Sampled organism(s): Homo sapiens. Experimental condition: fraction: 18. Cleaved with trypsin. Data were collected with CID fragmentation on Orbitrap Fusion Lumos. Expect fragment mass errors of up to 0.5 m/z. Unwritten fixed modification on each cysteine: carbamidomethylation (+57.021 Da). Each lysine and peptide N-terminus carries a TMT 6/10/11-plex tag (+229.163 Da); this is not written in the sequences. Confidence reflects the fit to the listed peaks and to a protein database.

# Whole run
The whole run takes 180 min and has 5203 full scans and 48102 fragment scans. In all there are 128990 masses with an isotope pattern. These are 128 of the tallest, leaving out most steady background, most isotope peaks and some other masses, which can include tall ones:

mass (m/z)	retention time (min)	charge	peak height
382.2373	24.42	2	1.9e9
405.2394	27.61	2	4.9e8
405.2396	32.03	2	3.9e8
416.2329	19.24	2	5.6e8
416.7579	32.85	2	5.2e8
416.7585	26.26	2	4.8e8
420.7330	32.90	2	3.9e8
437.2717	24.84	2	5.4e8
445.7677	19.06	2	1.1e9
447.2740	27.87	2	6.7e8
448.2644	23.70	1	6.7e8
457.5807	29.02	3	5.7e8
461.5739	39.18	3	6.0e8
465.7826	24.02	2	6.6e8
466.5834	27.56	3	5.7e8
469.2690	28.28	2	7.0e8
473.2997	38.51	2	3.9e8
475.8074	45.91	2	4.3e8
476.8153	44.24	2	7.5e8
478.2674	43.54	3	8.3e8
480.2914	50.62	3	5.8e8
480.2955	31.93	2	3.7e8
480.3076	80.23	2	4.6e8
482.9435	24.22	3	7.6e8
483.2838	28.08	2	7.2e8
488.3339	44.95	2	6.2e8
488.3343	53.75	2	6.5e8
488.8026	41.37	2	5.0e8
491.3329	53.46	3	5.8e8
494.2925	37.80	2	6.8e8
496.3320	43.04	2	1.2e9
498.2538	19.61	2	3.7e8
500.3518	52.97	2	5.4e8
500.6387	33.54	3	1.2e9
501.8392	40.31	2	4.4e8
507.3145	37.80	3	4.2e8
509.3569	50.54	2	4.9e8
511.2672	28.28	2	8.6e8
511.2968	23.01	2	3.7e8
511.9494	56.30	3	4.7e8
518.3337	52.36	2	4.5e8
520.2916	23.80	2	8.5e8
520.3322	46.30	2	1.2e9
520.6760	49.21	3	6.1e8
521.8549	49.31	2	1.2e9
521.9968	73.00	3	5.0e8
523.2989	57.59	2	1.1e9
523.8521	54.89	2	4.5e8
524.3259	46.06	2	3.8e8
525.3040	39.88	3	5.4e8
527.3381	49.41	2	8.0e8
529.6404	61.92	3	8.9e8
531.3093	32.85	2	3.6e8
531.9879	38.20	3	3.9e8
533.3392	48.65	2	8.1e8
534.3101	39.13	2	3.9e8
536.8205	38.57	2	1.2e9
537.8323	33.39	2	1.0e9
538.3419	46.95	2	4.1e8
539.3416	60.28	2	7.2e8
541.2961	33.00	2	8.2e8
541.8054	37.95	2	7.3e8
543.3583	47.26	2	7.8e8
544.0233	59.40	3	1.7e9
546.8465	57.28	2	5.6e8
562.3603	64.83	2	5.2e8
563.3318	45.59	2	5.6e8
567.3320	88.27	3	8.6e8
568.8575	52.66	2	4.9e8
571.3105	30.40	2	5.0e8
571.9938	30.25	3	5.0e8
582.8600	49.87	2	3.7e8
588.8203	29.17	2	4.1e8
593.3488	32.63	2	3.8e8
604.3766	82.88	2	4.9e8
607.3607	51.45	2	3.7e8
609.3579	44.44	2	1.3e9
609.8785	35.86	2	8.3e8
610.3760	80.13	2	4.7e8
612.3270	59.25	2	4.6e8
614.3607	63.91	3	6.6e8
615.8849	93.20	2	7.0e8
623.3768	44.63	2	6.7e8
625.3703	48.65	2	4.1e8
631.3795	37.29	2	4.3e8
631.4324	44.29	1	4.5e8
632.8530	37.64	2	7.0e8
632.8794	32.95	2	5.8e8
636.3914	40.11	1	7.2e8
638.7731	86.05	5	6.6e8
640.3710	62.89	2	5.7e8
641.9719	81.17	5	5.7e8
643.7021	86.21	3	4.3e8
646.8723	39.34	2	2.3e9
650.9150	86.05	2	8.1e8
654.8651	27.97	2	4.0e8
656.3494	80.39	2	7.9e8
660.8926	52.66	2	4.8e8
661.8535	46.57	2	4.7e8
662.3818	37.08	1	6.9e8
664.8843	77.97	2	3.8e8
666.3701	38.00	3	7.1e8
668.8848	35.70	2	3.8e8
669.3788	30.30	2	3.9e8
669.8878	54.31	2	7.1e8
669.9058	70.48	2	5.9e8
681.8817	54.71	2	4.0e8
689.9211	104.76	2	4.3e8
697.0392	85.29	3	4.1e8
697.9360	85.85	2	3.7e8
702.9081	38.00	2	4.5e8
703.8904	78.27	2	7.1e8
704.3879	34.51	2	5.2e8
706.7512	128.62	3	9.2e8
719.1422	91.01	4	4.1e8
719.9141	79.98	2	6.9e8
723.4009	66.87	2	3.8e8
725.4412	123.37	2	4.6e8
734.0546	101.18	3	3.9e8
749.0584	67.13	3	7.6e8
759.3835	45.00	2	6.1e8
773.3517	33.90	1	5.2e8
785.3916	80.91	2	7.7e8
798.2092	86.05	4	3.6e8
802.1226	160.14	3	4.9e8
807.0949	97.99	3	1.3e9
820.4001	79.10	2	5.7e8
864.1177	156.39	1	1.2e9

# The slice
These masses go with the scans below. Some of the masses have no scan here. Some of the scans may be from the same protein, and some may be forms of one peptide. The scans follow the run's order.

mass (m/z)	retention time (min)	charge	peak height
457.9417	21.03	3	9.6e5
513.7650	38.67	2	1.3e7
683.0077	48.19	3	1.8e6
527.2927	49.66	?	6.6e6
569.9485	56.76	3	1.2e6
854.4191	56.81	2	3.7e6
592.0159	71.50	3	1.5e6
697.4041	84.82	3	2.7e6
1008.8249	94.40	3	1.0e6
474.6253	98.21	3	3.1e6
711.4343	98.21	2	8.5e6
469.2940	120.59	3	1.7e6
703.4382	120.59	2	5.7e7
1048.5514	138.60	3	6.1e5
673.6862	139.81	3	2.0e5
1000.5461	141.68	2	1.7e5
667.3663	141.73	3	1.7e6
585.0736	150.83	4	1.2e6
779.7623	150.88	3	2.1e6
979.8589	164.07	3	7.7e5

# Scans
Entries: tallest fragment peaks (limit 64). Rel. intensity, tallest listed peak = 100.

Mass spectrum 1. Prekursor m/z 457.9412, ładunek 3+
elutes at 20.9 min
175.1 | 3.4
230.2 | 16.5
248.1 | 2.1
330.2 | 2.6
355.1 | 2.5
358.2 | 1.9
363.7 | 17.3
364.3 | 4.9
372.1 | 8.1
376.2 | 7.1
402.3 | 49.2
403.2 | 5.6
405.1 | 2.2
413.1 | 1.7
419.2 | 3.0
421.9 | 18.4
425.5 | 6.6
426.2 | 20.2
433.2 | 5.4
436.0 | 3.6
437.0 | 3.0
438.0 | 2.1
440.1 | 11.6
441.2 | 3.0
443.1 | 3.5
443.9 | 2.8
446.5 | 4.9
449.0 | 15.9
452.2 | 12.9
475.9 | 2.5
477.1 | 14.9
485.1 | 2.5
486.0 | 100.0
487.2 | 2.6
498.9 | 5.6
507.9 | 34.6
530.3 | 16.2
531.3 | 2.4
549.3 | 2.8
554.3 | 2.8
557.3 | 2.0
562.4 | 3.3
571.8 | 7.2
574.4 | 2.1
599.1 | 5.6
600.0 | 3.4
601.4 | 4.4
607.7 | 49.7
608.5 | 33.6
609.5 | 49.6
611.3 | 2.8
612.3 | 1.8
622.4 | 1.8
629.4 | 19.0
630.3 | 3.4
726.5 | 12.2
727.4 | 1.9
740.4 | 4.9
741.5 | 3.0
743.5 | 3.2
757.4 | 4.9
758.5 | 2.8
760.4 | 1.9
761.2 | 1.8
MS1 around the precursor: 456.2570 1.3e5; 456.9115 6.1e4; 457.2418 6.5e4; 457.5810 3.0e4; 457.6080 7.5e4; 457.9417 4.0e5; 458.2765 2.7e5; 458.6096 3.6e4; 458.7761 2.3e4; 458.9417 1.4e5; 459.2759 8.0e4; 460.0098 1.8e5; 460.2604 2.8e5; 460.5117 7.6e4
ID: GDQVPNRK
Conf.: 0.95
Source protein: Cell division cycle and apoptosis regulator protein 1 (CCAR1, Q8IX12)
Peak annotations:
mz,ion
376.2,y(1)
743.5,y(4)
372.1,y(4) 2+
421.9,y(5) 2+
486.0,y(6) 2+
402.3,b(2)
530.3,b(3)
629.4,b(4)
726.5,b(5)
498.9,b(7) 2+
452.2,precursor-H2O 3+
403.2,b(2) M+1
531.3,b(3) M+1
630.3,b(4) M+1
727.4,b(5) M+1

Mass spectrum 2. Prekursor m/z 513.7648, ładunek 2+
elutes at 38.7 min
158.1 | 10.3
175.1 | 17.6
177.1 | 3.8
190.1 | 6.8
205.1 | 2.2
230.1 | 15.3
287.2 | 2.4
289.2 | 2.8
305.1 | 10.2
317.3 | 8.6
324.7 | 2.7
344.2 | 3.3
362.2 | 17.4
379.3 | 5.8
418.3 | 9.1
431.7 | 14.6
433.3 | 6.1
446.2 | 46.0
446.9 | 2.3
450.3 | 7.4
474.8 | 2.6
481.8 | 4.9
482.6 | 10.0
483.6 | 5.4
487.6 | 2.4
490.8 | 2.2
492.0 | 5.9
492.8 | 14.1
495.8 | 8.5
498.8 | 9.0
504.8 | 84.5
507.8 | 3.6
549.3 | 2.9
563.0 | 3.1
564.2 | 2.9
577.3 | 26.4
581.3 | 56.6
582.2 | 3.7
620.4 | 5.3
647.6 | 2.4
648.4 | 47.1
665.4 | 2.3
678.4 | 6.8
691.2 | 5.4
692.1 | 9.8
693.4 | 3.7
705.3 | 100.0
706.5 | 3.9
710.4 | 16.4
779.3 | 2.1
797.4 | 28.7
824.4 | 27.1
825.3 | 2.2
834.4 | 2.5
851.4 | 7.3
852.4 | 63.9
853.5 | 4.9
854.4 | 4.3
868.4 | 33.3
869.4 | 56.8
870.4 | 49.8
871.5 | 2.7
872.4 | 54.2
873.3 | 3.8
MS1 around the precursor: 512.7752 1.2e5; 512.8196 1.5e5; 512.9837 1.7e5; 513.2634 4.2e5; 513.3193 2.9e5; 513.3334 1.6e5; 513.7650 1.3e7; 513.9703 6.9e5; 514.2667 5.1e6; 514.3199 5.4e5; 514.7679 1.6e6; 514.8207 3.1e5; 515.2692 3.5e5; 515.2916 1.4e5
ID: SEMAGFR
Conf.: 0.99
Source protein: Alanine--tRNA ligase, mitochondrial (AARS2, Q5JTZ9)
Peak annotations:
mz,ion
175.1,y(1)
379.3,y(3)
450.3,y(4)
581.3,y(5)
710.4,y(6)
317.3,b(1)
446.2,b(2)
577.3,b(3)
648.4,b(4)
705.3,b(5)
852.4,b(6)
158.1,y(1)-NH3
305.1,y(2)-NH3
362.2,y(3)-NH3
433.3,y(4)-NH3
834.4,b(6)-H2O
289.2,a(1)
418.3,a(2)
549.3,a(3)
620.4,a(4)
824.4,a(6)
504.8,precursor-H2O 2+
582.2,y(5) M+1
706.5,b(5) M+1
853.5,b(6) M+1

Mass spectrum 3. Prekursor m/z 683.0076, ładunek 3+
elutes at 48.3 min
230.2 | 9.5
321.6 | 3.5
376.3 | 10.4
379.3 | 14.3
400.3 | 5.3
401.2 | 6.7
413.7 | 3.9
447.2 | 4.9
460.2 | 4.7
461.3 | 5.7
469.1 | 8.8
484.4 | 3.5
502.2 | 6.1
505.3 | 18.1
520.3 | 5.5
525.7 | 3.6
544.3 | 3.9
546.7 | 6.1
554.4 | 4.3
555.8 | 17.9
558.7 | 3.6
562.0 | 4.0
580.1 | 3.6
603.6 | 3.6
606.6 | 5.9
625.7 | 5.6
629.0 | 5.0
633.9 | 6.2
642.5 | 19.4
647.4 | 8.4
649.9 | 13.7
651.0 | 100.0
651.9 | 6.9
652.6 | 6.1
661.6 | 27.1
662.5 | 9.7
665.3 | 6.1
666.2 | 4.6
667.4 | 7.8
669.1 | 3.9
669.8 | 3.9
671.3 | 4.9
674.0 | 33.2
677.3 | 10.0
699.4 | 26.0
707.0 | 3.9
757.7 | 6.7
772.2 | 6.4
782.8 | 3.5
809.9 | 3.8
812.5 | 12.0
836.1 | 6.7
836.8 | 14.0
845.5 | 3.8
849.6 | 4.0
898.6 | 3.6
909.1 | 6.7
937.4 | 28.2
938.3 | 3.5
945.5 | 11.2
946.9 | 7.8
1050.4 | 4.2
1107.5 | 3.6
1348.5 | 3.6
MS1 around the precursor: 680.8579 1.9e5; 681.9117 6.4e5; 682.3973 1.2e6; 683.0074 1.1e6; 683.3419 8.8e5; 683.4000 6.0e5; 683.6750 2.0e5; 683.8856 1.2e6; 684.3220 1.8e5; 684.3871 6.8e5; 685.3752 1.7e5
ID: TCGCNDLGQLGHEK
Conf.: 0.99
Source protein: Probable E3 ubiquitin-protein ligase HERC4 (HERC4, Q5GLZ8)
Peak annotations:
mz,ion
376.3,y(1)
505.3,y(2)
642.5,y(3)
699.4,y(4)
812.5,y(5)
555.8,y(8) 2+
937.4,b(6)
469.1,b(6) 2+
1050.4,b(7)
525.7,b(7) 2+
1107.5,b(8)
554.4,b(8) 2+
1348.5,b(10)
836.8,b(13) 2+
661.6,y(10)-H2O 2+
520.3,a(3)
677.3,precursor-H2O 3+
938.3,b(6) M+1

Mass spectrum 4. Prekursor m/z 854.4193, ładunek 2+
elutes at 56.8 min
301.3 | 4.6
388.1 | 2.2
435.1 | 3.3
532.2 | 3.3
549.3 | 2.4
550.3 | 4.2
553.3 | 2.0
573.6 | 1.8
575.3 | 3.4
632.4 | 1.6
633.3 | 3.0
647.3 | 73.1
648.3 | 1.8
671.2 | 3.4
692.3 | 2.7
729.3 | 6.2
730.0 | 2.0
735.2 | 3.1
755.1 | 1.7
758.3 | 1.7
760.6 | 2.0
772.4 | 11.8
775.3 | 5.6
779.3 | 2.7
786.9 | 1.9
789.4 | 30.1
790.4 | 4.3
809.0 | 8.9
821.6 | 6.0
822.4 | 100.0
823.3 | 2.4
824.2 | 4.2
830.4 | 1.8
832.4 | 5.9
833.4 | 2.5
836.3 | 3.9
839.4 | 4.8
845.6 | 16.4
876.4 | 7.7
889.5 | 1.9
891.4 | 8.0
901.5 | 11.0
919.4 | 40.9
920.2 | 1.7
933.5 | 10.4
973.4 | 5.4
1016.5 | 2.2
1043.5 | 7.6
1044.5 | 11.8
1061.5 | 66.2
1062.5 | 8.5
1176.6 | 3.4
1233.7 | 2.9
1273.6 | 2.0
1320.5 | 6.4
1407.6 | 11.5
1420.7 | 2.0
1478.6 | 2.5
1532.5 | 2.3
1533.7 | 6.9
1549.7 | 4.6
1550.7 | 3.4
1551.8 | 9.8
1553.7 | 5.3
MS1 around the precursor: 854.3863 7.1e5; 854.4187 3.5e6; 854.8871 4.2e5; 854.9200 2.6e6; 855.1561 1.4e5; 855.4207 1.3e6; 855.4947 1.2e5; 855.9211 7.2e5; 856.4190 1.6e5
ID: ASSGDQGSPPCFLR
Conf.: 0.99
Source protein: Obscurin-like protein 1 (OBSL1, O75147)
Peak annotations:
mz,ion
435.1,y(3)
692.3,y(5)
789.4,y(6)
876.4,y(7)
933.5,y(8)
1061.5,y(9)
1176.6,y(10)
1233.7,y(11)
1320.5,y(12)
1407.6,y(13)
301.3,b(1)
388.1,b(2)
532.2,b(4)
647.3,b(5)
775.3,b(6)
832.4,b(7)
919.4,b(8)
1016.5,b(9)
1273.6,b(11)
1420.7,b(12)
1533.7,b(13)
772.4,y(6)-NH3
1043.5,y(9)-H2O
1044.5,y(9)-NH3
901.5,b(8)-H2O
891.4,a(8)
845.6,precursor-H2O 2+
648.3,b(5) M+1
790.4,y(6) M+1
833.4,b(7) M+1
920.2,b(8) M+1
1062.5,y(9) M+1

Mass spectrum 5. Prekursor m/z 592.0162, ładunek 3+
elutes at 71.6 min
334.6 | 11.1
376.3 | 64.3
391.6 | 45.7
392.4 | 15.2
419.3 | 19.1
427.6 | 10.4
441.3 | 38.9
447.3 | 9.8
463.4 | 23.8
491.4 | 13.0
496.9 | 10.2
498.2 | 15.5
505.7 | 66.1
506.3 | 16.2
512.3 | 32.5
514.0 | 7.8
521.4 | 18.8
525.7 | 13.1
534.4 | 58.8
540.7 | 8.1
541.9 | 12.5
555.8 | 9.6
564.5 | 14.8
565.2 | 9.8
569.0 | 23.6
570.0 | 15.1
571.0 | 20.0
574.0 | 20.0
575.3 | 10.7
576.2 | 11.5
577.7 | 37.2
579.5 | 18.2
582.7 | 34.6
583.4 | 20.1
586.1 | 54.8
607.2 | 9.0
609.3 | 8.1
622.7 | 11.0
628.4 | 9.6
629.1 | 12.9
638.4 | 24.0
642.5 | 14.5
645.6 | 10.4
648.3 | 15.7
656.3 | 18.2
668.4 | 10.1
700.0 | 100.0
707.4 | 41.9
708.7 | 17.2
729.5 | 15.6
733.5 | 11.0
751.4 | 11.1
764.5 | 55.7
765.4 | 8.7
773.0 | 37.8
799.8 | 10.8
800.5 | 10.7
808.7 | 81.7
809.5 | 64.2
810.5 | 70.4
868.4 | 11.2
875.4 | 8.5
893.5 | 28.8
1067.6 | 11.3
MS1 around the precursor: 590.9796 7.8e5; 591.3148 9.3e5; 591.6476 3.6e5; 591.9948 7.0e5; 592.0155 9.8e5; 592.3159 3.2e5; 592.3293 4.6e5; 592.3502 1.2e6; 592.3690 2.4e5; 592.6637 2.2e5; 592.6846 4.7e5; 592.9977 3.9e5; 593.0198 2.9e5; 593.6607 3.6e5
ID: SYKGELFDK
Conf.: 0.99
Source protein: Myogenesis-regulating glycosidase (MYORG, Q6NSJ0)
Peak annotations:
mz,ion
376.3,y(1)
491.4,y(2)
638.4,y(3)
751.4,y(4)
729.5,y(8) 2+
419.3,b(3) 2+
512.3,b(5) 2+
569.0,b(6) 2+
642.5,b(7) 2+
700.0,b(8) 2+
586.1,precursor-H2O 3+

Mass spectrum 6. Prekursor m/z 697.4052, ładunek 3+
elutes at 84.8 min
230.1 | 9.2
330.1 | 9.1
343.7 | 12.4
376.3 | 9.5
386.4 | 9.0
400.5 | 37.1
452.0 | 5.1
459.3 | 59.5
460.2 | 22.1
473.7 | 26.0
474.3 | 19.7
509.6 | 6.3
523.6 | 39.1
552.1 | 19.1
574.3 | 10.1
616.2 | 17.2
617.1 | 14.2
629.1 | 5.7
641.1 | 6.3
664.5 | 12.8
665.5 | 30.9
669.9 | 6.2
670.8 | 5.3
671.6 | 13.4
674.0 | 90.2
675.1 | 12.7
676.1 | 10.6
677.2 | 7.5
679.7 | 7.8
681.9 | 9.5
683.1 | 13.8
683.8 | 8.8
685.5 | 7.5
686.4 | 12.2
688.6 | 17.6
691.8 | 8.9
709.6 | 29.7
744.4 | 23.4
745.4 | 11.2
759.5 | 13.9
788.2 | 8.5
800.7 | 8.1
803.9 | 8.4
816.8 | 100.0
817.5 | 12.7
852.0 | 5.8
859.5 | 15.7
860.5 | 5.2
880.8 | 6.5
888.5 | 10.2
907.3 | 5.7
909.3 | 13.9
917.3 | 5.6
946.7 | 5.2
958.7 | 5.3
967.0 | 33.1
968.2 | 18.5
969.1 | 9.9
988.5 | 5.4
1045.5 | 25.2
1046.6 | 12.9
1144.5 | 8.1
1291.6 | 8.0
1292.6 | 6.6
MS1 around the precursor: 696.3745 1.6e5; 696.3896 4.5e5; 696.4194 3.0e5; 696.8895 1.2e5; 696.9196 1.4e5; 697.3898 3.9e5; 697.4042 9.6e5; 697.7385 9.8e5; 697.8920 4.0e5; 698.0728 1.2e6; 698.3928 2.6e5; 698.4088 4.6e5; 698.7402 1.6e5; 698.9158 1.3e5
ID: KVIFVGEDAVDAGGVR
Conf.: 0.99
Source protein: Probable E3 ubiquitin-protein ligase HERC4 (HERC4, Q5GLZ8)
Peak annotations:
mz,ion
459.3,y(5)
574.3,y(6)
744.4,y(8)
859.5,y(9)
988.5,y(10)
1045.5,y(11)
1144.5,y(12)
1291.6,y(13)
686.4,b(2)
343.7,b(2) 2+
400.5,b(3) 2+
946.7,b(4)
552.1,b(6) 2+
674.0,b(8) 2+
709.6,b(9) 2+
816.8,b(11) 2+
852.0,b(12) 2+
880.8,b(13) 2+
909.3,b(14) 2+
958.7,b(15) 2+
523.6,y(11) 2+ or b(5) 2+
460.2,y(5) M+1
745.4,y(8) M+1
860.5,y(9) M+1
1046.6,y(11) M+1
1292.6,y(13) M+1

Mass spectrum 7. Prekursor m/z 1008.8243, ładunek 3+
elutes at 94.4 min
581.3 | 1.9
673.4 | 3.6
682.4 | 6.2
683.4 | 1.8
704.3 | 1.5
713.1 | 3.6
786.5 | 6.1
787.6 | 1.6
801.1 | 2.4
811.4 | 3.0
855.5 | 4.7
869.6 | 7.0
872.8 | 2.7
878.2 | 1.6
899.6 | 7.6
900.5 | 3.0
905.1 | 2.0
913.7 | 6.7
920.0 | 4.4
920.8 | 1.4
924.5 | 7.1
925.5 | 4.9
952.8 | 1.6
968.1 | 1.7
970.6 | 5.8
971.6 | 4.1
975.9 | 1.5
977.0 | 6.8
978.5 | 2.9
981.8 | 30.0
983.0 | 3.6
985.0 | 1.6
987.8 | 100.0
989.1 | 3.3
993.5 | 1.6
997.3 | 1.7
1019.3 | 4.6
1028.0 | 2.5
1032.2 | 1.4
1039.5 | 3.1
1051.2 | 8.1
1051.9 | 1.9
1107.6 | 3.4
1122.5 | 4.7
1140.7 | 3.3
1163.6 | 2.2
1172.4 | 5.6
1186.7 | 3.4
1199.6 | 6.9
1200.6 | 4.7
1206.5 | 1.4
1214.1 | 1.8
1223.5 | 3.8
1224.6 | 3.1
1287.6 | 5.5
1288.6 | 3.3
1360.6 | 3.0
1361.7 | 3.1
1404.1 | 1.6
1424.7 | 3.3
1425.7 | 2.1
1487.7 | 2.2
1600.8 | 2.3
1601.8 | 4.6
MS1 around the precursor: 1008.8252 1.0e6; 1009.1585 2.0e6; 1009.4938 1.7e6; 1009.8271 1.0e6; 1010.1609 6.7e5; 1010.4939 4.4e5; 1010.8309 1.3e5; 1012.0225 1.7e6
ID: ENSLILAGGDCQLHTM(+15.99)DLETGTFTR
Conf.: 0.99
Source protein: THO complex subunit 6 (THOC6, Q86W42)
Peak annotations:
mz,ion
581.3,y(5)
682.4,y(6)
811.4,y(7)
924.5,y(8)
1039.5,y(9)
1186.7,y(10)
1287.6,y(11)
1424.7,y(12)
713.1,y(12) 2+
1028.0,y(18) 2+
673.4,b(4)
786.5,b(5)
899.6,b(6)
970.6,b(7)
1199.6,b(10)
1487.7,b(12)
1600.8,b(13)
801.1,b(13) 2+
869.6,b(14) 2+
920.0,b(15) 2+
1051.2,b(17) 2+
1107.6,b(18) 2+
683.4,y(6) M+1
787.6,b(5) M+1
900.5,b(6) M+1
925.5,y(8) M+1
971.6,b(7) M+1
1200.6,b(10) M+1
1288.6,y(11) M+1

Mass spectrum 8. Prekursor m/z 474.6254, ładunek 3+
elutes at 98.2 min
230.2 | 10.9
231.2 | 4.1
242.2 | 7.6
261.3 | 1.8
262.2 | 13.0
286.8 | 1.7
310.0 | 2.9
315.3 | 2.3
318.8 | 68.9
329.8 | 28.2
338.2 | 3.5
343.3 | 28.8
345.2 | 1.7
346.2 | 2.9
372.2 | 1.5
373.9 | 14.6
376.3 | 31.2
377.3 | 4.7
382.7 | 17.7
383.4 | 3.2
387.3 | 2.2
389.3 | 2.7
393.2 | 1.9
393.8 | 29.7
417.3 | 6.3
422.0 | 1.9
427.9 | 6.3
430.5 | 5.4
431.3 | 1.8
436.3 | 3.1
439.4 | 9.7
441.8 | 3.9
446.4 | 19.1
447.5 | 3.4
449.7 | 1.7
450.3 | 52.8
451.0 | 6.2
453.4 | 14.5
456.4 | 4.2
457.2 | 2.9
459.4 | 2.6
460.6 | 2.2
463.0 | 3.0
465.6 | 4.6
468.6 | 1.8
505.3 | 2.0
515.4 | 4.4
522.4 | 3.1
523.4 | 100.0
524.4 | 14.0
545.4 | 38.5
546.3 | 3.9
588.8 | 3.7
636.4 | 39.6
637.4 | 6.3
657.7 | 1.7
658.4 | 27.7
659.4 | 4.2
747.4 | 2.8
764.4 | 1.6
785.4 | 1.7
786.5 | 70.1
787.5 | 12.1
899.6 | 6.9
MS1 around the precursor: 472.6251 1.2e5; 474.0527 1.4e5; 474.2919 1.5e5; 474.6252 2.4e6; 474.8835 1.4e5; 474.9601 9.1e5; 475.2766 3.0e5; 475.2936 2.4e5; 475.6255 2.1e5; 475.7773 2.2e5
ID: MAILQIM(+15.99)K
Conf.: 0.99
Source protein: Transcription intermediary factor 1-beta (TRIM28, Q13263)
Peak annotations:
mz,ion
376.3,y(1)
523.4,y(2)
262.2,y(2) 2+
636.4,y(3)
318.8,y(3) 2+
764.4,y(4)
382.7,y(4) 2+
439.4,y(5) 2+
545.4,b(3)
658.4,b(4)
329.8,b(4) 2+
786.5,b(5)
393.8,b(5) 2+
899.6,b(6)
450.3,b(6) 2+
747.4,y(4)-NH3
377.3,y(1) M+1
524.4,y(2) M+1
546.3,b(3) M+1
637.4,y(3) M+1
659.4,b(4) M+1
787.5,b(5) M+1

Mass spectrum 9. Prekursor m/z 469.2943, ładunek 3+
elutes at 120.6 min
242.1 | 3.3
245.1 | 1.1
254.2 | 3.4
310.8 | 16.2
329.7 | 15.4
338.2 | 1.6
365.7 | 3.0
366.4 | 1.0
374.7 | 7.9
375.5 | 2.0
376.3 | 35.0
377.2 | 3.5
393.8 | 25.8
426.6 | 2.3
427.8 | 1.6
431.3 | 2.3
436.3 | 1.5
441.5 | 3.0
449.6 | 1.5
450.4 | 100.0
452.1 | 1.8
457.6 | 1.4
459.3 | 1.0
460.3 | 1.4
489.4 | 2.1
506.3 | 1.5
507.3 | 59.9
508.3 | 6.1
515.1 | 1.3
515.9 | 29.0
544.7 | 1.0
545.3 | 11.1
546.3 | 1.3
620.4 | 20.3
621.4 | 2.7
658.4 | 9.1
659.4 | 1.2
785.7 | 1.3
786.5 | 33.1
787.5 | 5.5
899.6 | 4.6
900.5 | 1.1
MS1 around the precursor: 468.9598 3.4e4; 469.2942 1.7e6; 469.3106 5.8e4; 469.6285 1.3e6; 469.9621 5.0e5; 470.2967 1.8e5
Relative to scan 8, the neutral mass is about 15.99 Da lighter. The peaks in common include scan 8's b(3), b(4), b(4) 2+, b(5), b(5) 2+, b(6), b(6) 2+ and y(1). Shifted by that mass, divided by the ion's charge: scan 8's y(2) to 507.3, y(2) 2+ to 254.2, y(3) to 620.4, y(3) 2+ to 310.8, y(4) 2+ to 374.7.
ID: MAILQIMK
Conf.: 0.99
Source protein: Transcription intermediary factor 1-beta (TRIM28, Q13263)
Peak annotations:
mz,ion
376.3,y(1)
507.3,y(2)
254.2,y(2) 2+
620.4,y(3)
310.8,y(3) 2+
374.7,y(4) 2+
431.3,y(5) 2+
545.3,b(3)
658.4,b(4)
329.7,b(4) 2+
786.5,b(5)
393.8,b(5) 2+
899.6,b(6)
450.4,b(6) 2+
515.9,b(7) 2+
489.4,y(2)-H2O
365.7,y(4)-H2O 2+
377.2,y(1) M+1
508.3,y(2) M+1
546.3,b(3) M+1
621.4,y(3) M+1
659.4,b(4) M+1
787.5,b(5) M+1
900.5,b(6) M+1

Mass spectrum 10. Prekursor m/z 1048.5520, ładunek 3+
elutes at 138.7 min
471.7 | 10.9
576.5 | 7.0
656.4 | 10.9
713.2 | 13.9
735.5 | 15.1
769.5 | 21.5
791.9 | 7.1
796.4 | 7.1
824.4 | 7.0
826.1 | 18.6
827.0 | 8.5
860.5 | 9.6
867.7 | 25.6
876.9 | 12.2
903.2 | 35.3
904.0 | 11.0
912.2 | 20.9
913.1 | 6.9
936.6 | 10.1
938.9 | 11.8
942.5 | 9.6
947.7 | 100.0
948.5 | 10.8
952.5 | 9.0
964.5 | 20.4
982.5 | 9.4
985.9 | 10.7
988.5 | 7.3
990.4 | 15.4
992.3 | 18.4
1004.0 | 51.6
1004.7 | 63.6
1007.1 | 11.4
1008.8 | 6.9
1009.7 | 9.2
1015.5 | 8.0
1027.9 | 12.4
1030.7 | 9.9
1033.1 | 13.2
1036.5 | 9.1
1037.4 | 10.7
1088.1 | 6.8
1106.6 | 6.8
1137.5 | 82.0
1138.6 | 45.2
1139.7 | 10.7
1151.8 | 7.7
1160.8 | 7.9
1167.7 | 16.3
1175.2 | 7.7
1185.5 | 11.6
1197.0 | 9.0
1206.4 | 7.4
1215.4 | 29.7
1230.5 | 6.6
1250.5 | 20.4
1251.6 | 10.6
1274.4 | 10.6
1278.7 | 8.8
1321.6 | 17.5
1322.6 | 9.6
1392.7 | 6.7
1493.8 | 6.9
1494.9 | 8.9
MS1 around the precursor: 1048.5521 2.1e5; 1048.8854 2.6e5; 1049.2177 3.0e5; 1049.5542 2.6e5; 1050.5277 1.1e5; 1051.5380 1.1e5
ID: LSFPADGAEHGLLLTAALPTDAGVYVCR
Conf.: 0.90
Source protein: Obscurin-like protein 1 (OBSL1, O75147)
Peak annotations:
mz,ion
824.4,y(7)
1137.5,y(10)
1250.5,y(11)
1321.6,y(12)
1392.7,y(13)
1493.8,y(14)
988.5,b(8)
713.2,b(12) 2+
769.5,b(13) 2+
826.1,b(14) 2+
876.9,b(15) 2+
912.2,b(16) 2+
947.7,b(17) 2+
1004.0,b(18) 2+
1160.8,b(21) 2+
1274.4,b(24) 2+
936.6,y(18)-H2O 2+
867.7,b(15)-H2O 2+
903.2,b(16)-H2O 2+
1151.8,b(21)-H2O 2+
656.4,b(4)-H2O or b(11) 2+
860.5,b(6) or y(16) 2+
1138.6,y(10) M+1
1251.6,y(11) M+1
1322.6,y(12) M+1

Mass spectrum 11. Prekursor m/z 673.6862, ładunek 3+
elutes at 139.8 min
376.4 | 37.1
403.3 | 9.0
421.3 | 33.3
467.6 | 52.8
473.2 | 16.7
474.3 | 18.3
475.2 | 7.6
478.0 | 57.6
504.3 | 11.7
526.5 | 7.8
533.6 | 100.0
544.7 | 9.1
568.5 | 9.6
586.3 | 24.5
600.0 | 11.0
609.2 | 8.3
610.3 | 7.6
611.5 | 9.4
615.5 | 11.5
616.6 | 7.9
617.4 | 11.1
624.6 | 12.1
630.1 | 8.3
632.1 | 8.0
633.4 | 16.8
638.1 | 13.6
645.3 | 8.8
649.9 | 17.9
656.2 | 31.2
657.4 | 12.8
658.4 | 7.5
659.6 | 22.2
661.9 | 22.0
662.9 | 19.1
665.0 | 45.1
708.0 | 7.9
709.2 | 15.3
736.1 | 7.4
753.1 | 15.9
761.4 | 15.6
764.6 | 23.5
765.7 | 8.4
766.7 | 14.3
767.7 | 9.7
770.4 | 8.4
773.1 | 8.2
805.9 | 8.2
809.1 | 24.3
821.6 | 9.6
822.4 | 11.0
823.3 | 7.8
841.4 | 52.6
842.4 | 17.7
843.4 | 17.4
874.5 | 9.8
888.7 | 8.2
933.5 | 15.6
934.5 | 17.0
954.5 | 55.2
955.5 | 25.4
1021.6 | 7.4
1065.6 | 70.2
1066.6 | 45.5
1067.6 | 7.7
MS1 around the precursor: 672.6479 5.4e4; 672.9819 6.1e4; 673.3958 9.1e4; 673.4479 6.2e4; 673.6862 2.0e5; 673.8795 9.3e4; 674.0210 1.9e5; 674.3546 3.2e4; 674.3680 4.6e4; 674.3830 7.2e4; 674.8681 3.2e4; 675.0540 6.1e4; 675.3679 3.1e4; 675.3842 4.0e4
ID: YTEM(+15.99)ALPFFSLAEVR
Conf.: 0.90
Source protein: Myogenesis-regulating glycosidase (MYORG, Q6NSJ0)
Peak annotations:
mz,ion
403.3,y(3)
474.3,y(4)
821.6,y(7)
1065.6,y(9)
533.6,y(9) 2+
770.4,b(4)
841.4,b(5)
954.5,b(6)
478.0,b(6) 2+
526.5,b(7) 2+
600.0,b(8) 2+
809.1,b(12) 2+
708.0,b(10)-H2O 2+
764.6,b(11)-H2O 2+
475.2,y(4) M+1
842.4,b(5) M+1
955.5,b(6) M+1
1066.6,y(9) M+1

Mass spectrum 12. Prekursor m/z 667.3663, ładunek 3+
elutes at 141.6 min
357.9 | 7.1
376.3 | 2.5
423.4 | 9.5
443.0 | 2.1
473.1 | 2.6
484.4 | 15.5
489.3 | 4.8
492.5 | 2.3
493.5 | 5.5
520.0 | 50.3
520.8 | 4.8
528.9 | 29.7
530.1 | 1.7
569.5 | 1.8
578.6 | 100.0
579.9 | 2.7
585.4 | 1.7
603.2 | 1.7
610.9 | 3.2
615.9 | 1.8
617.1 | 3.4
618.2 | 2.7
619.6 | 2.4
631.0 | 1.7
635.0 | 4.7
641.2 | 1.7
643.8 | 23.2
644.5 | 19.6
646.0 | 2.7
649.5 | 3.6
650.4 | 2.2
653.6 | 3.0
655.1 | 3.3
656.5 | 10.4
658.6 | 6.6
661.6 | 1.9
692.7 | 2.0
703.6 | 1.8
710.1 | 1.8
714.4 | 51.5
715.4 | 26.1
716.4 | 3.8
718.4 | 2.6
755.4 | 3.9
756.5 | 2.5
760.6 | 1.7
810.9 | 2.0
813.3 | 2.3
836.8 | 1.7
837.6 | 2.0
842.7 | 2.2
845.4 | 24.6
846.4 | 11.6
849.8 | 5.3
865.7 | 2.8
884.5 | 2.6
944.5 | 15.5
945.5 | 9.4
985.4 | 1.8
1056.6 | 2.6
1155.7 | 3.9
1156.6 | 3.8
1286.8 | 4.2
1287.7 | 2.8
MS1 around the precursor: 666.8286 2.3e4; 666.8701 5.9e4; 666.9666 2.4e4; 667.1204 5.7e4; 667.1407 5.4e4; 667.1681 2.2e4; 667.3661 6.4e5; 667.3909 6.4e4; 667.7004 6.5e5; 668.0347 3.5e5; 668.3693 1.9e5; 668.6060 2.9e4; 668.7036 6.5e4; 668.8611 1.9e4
ID: LIEAVETAVMPQWQR
Conf.: 0.99
Source protein: Alanine--tRNA ligase, mitochondrial (AARS2, Q5JTZ9)
Peak annotations:
mz,ion
489.3,y(3)
714.4,y(5)
357.9,y(5) 2+
845.4,y(6)
423.4,y(6) 2+
944.5,y(7)
585.4,b(3)
656.5,b(4)
755.4,b(5)
884.5,b(6)
1056.6,b(8)
528.9,b(8) 2+
1155.7,b(9)
578.6,b(9) 2+
1286.8,b(10)
643.8,b(10) 2+
484.4,b(7)-H2O 2+
520.0,b(8)-H2O 2+
715.4,y(5) M+1
846.4,y(6) M+1
945.5,y(7) M+1
1287.7,b(10) M+1

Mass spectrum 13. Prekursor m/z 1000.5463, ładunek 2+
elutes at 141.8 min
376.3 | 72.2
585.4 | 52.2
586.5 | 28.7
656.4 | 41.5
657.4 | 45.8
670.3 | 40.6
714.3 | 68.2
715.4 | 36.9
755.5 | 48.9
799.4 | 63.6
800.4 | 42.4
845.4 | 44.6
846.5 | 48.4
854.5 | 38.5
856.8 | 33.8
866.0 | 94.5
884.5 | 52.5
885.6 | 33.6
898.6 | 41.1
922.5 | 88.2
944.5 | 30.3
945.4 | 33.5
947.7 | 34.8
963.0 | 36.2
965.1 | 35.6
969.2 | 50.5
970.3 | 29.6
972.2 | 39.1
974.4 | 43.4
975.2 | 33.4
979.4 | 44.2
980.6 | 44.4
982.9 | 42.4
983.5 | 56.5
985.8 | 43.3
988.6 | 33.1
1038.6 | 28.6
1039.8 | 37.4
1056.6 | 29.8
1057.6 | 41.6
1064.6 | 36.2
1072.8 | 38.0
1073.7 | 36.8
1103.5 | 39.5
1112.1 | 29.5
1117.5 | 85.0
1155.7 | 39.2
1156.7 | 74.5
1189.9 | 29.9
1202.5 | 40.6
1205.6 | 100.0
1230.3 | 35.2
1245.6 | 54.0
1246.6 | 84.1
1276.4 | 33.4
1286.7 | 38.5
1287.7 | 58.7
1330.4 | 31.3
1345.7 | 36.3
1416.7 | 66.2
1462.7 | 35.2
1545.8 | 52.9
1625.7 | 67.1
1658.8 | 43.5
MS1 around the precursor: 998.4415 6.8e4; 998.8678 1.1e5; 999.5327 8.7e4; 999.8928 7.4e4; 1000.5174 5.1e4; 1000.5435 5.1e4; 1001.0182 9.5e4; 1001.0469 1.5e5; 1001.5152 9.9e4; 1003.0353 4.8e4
The same neutral mass as scan 12, at another charge and at about the same time. The peaks in common include that scan's b(5), b(6), b(8), b(9), b(10), y(5), y(6) and y(7).
ID: LIEAVETAVMPQWQR
Conf.: 0.99
Source protein: Alanine--tRNA ligase, mitochondrial (AARS2, Q5JTZ9)
Peak annotations:
mz,ion
714.3,y(5)
845.4,y(6)
944.5,y(7)
1245.6,y(10)
585.4,b(3)
656.4,b(4)
755.5,b(5)
884.5,b(6)
1056.6,b(8)
1155.7,b(9)
1286.7,b(10)
1038.6,b(8)-H2O
715.4,y(5) M+1
885.6,b(6) M+1

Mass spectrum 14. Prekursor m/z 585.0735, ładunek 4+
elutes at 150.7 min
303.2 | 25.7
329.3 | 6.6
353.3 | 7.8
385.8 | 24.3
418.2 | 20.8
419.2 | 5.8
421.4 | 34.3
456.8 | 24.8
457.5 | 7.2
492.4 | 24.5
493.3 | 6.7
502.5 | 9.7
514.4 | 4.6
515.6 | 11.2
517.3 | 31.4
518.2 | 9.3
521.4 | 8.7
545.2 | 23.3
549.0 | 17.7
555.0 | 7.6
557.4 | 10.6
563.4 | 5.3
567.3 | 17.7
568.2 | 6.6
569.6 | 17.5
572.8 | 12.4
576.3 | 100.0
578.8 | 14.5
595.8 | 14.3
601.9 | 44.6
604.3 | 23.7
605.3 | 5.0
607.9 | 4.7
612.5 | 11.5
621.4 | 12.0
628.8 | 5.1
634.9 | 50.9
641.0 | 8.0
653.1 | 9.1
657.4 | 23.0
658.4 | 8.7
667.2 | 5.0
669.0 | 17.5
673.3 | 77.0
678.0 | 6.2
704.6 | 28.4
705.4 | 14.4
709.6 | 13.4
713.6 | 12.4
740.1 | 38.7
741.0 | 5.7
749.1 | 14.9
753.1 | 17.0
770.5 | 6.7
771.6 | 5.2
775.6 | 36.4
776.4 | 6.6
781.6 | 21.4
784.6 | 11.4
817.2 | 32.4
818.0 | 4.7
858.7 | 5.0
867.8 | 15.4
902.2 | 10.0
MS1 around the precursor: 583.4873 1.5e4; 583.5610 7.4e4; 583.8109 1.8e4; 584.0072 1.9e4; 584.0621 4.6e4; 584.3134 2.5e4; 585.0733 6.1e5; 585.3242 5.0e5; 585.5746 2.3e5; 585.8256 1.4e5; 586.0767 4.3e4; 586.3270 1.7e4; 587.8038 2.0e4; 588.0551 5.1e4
ID: GAVEALAAALAHISGATSVDQR
Conf.: 0.99
Source protein: Nucleolar RNA helicase 2 (DDX21, Q9NR30)
Peak annotations:
mz,ion
303.2,y(2)
418.2,y(3)
517.3,y(4)
604.3,y(5)
705.4,y(6)
353.3,y(6) 2+
621.4,y(12) 2+
678.0,y(13) 2+
713.6,y(14) 2+
749.1,y(15) 2+
784.6,y(16) 2+
657.4,b(5)
770.5,b(6)
421.4,b(7) 2+
653.1,b(12) 2+
709.6,b(13) 2+
753.1,b(14) 2+
781.6,b(15) 2+
817.2,b(16) 2+
775.6,y(16)-H2O 2+
902.2,b(18)-H2O 2+
867.8,b(17) 2+ or y(18)-H2O 2+
419.2,y(3) M+1
518.2,y(4) M+1
605.3,y(5) M+1
658.4,b(5) M+1

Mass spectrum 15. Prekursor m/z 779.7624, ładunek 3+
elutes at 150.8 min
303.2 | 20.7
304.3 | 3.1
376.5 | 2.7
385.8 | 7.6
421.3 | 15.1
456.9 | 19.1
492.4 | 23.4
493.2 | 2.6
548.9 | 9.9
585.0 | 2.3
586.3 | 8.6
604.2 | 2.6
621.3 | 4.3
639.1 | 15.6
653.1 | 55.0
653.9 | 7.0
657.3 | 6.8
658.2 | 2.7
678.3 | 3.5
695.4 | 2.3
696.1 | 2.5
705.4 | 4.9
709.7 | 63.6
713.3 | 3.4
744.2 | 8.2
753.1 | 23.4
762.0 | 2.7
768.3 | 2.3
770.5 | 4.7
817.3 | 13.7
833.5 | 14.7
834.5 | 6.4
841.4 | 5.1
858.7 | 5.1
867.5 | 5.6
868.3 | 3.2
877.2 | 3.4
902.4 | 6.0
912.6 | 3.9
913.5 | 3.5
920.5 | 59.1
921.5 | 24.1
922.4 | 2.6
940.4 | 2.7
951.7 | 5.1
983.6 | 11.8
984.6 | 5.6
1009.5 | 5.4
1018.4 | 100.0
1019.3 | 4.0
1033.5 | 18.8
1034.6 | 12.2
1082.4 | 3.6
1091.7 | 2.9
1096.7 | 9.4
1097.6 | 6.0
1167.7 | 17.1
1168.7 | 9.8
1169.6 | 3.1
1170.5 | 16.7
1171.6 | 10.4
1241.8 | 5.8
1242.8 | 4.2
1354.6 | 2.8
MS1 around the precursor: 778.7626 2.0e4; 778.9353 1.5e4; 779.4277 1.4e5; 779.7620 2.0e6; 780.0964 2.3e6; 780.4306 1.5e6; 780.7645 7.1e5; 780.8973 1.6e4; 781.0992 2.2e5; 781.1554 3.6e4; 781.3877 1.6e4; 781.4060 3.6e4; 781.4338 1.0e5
Same neutral mass as scan 14, at another charge and at about the same time. The peaks in common include that scan's b(13) 2+, b(14) 2+, b(16) 2+, y(2), y(5), y(6), y(12) 2+ and y(14) 2+.
ID: GAVEALAAALAHISGATSVDQR
Conf.: 0.99
Source protein: Nucleolar RNA helicase 2 (DDX21, Q9NR30)
Peak annotations:
mz,ion
303.2,y(2)
604.2,y(5)
705.4,y(6)
833.5,y(8)
920.5,y(9)
1033.5,y(10)
1170.5,y(11)
621.3,y(12) 2+
1354.6,y(13)
713.3,y(14) 2+
657.3,b(5)
770.5,b(6)
841.4,b(7)
421.3,b(7) 2+
912.6,b(8)
456.9,b(8) 2+
983.6,b(9)
492.4,b(9) 2+
1096.7,b(10)
548.9,b(10) 2+
1167.7,b(11)
653.1,b(12) 2+
709.7,b(13) 2+
753.1,b(14) 2+
817.3,b(16) 2+
1018.4,b(20) 2+
744.2,b(14)-H2O 2+
586.3,b(4) or y(5)-H2O
658.2,b(5) M+1
834.5,y(8) M+1
921.5,y(9) M+1
984.6,b(9) M+1
1034.6,y(10) M+1
1097.6,b(10) M+1
1168.7,b(11) M+1
1171.6,y(11) M+1

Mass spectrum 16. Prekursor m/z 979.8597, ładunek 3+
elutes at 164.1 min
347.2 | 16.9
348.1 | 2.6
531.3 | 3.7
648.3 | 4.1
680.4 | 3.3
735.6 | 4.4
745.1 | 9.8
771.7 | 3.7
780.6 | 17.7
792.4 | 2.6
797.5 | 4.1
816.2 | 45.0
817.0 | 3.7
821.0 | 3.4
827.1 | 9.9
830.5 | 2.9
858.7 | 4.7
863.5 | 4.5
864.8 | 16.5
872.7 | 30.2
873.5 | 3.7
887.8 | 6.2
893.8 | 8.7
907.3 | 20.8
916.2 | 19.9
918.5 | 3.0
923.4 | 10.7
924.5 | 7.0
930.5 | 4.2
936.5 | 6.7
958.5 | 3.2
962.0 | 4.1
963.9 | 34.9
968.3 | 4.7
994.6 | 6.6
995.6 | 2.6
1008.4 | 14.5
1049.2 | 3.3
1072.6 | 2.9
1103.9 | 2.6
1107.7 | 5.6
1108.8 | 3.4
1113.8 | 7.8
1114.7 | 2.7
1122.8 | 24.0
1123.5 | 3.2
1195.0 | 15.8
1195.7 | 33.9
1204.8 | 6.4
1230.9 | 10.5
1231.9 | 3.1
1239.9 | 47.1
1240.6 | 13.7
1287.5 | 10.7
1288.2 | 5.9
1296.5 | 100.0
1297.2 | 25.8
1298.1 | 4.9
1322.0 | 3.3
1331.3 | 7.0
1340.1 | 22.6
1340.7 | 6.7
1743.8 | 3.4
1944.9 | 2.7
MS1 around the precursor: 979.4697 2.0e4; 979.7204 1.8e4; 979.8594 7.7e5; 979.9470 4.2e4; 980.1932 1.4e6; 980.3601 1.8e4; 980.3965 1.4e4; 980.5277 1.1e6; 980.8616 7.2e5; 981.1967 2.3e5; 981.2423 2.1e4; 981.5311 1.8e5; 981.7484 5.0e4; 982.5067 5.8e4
ID: VVAQGTGSTTDLEAALSIAQTYALSQL
Conf.: 0.60
Other candidates: none of these [0.40]
Source protein: Alanine--tRNA ligase, mitochondrial (AARS2, Q5JTZ9), if the peptide is right
Peak annotations:
mz,ion
347.2,y(3)
531.3,y(5)
923.4,y(8)
994.6,y(9)
1107.7,y(10)
745.1,b(13) 2+
780.6,b(14) 2+
816.2,b(15) 2+
1743.8,b(16)
872.7,b(16) 2+
916.2,b(17) 2+
1008.4,b(19) 2+
1122.8,b(21) 2+
1239.9,b(23) 2+
1296.5,b(24) 2+
1340.1,b(25) 2+
863.5,b(16)-H2O 2+
907.3,b(17)-H2O 2+
963.9,b(18)-H2O 2+
1230.9,b(23)-H2O 2+
1287.5,b(24)-H2O 2+
1195.0,b(22)-H2O 2+ or y(11)
924.5,y(8) M+1
995.6,y(9) M+1
1108.8,y(10) M+1

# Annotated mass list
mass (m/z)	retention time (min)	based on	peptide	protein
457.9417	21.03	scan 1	GDQVPNRK	CCAR1
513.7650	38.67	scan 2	SEMAGFR	AARS2
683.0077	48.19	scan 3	TCGCNDLGQLGHEK	HERC4
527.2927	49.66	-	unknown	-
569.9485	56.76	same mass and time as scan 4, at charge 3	ASSGDQGSPPCFLR	OBSL1
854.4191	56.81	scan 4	ASSGDQGSPPCFLR	OBSL1
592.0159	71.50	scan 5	SYKGELFDK	MYORG
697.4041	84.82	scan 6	KVIFVGEDAVDAGGVR	HERC4
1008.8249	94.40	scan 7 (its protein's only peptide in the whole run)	ENSLILAGGDCQLHTM(+15.99)DLETGTFTR	THOC6 (rests on one peptide)
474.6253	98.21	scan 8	MAILQIM(+15.99)K	TRIM28
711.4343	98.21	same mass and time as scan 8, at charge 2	MAILQIM(+15.99)K	TRIM28
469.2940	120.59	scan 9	MAILQIMK	TRIM28
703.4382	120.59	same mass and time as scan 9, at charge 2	MAILQIMK	TRIM28
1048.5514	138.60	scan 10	LSFPADGAEHGLLLTAALPTDAGVYVCR	OBSL1
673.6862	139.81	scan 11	YTEM(+15.99)ALPFFSLAEVR	MYORG
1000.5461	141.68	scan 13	LIEAVETAVMPQWQR	AARS2
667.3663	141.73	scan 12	LIEAVETAVMPQWQR	AARS2
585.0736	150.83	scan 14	GAVEALAAALAHISGATSVDQR	DDX21
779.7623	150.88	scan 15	GAVEALAAALAHISGATSVDQR	DDX21
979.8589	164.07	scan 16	VVAQGTGSTTDLEAALSIAQTYALSQL (uncertain)	AARS2, if the peptide is right

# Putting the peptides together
- Scans 2, 12 and 13: 2 peptides of Alanine--tRNA ligase, mitochondrial (AARS2, Q5JTZ9). These scans cover residues 94-100 and 827-841 of its 985 residues. Scan 16 may belong here too.
- Scans 3 and 6: 2 peptides of Probable E3 ubiquitin-protein ligase HERC4 (HERC4, Q5GLZ8). These scans cover residues 57-70 and 739-754 of its 1057 residues.
- Scans 4 and 10: 2 peptides of Obscurin-like protein 1 (OBSL1, O75147). These scans cover residues 3-16 and 58-85 of its 1896 residues.
- Scans 5 and 11: 2 peptides of Myogenesis-regulating glycosidase (MYORG, Q6NSJ0). These scans cover residues 490-504 and 684-692 of its 714 residues.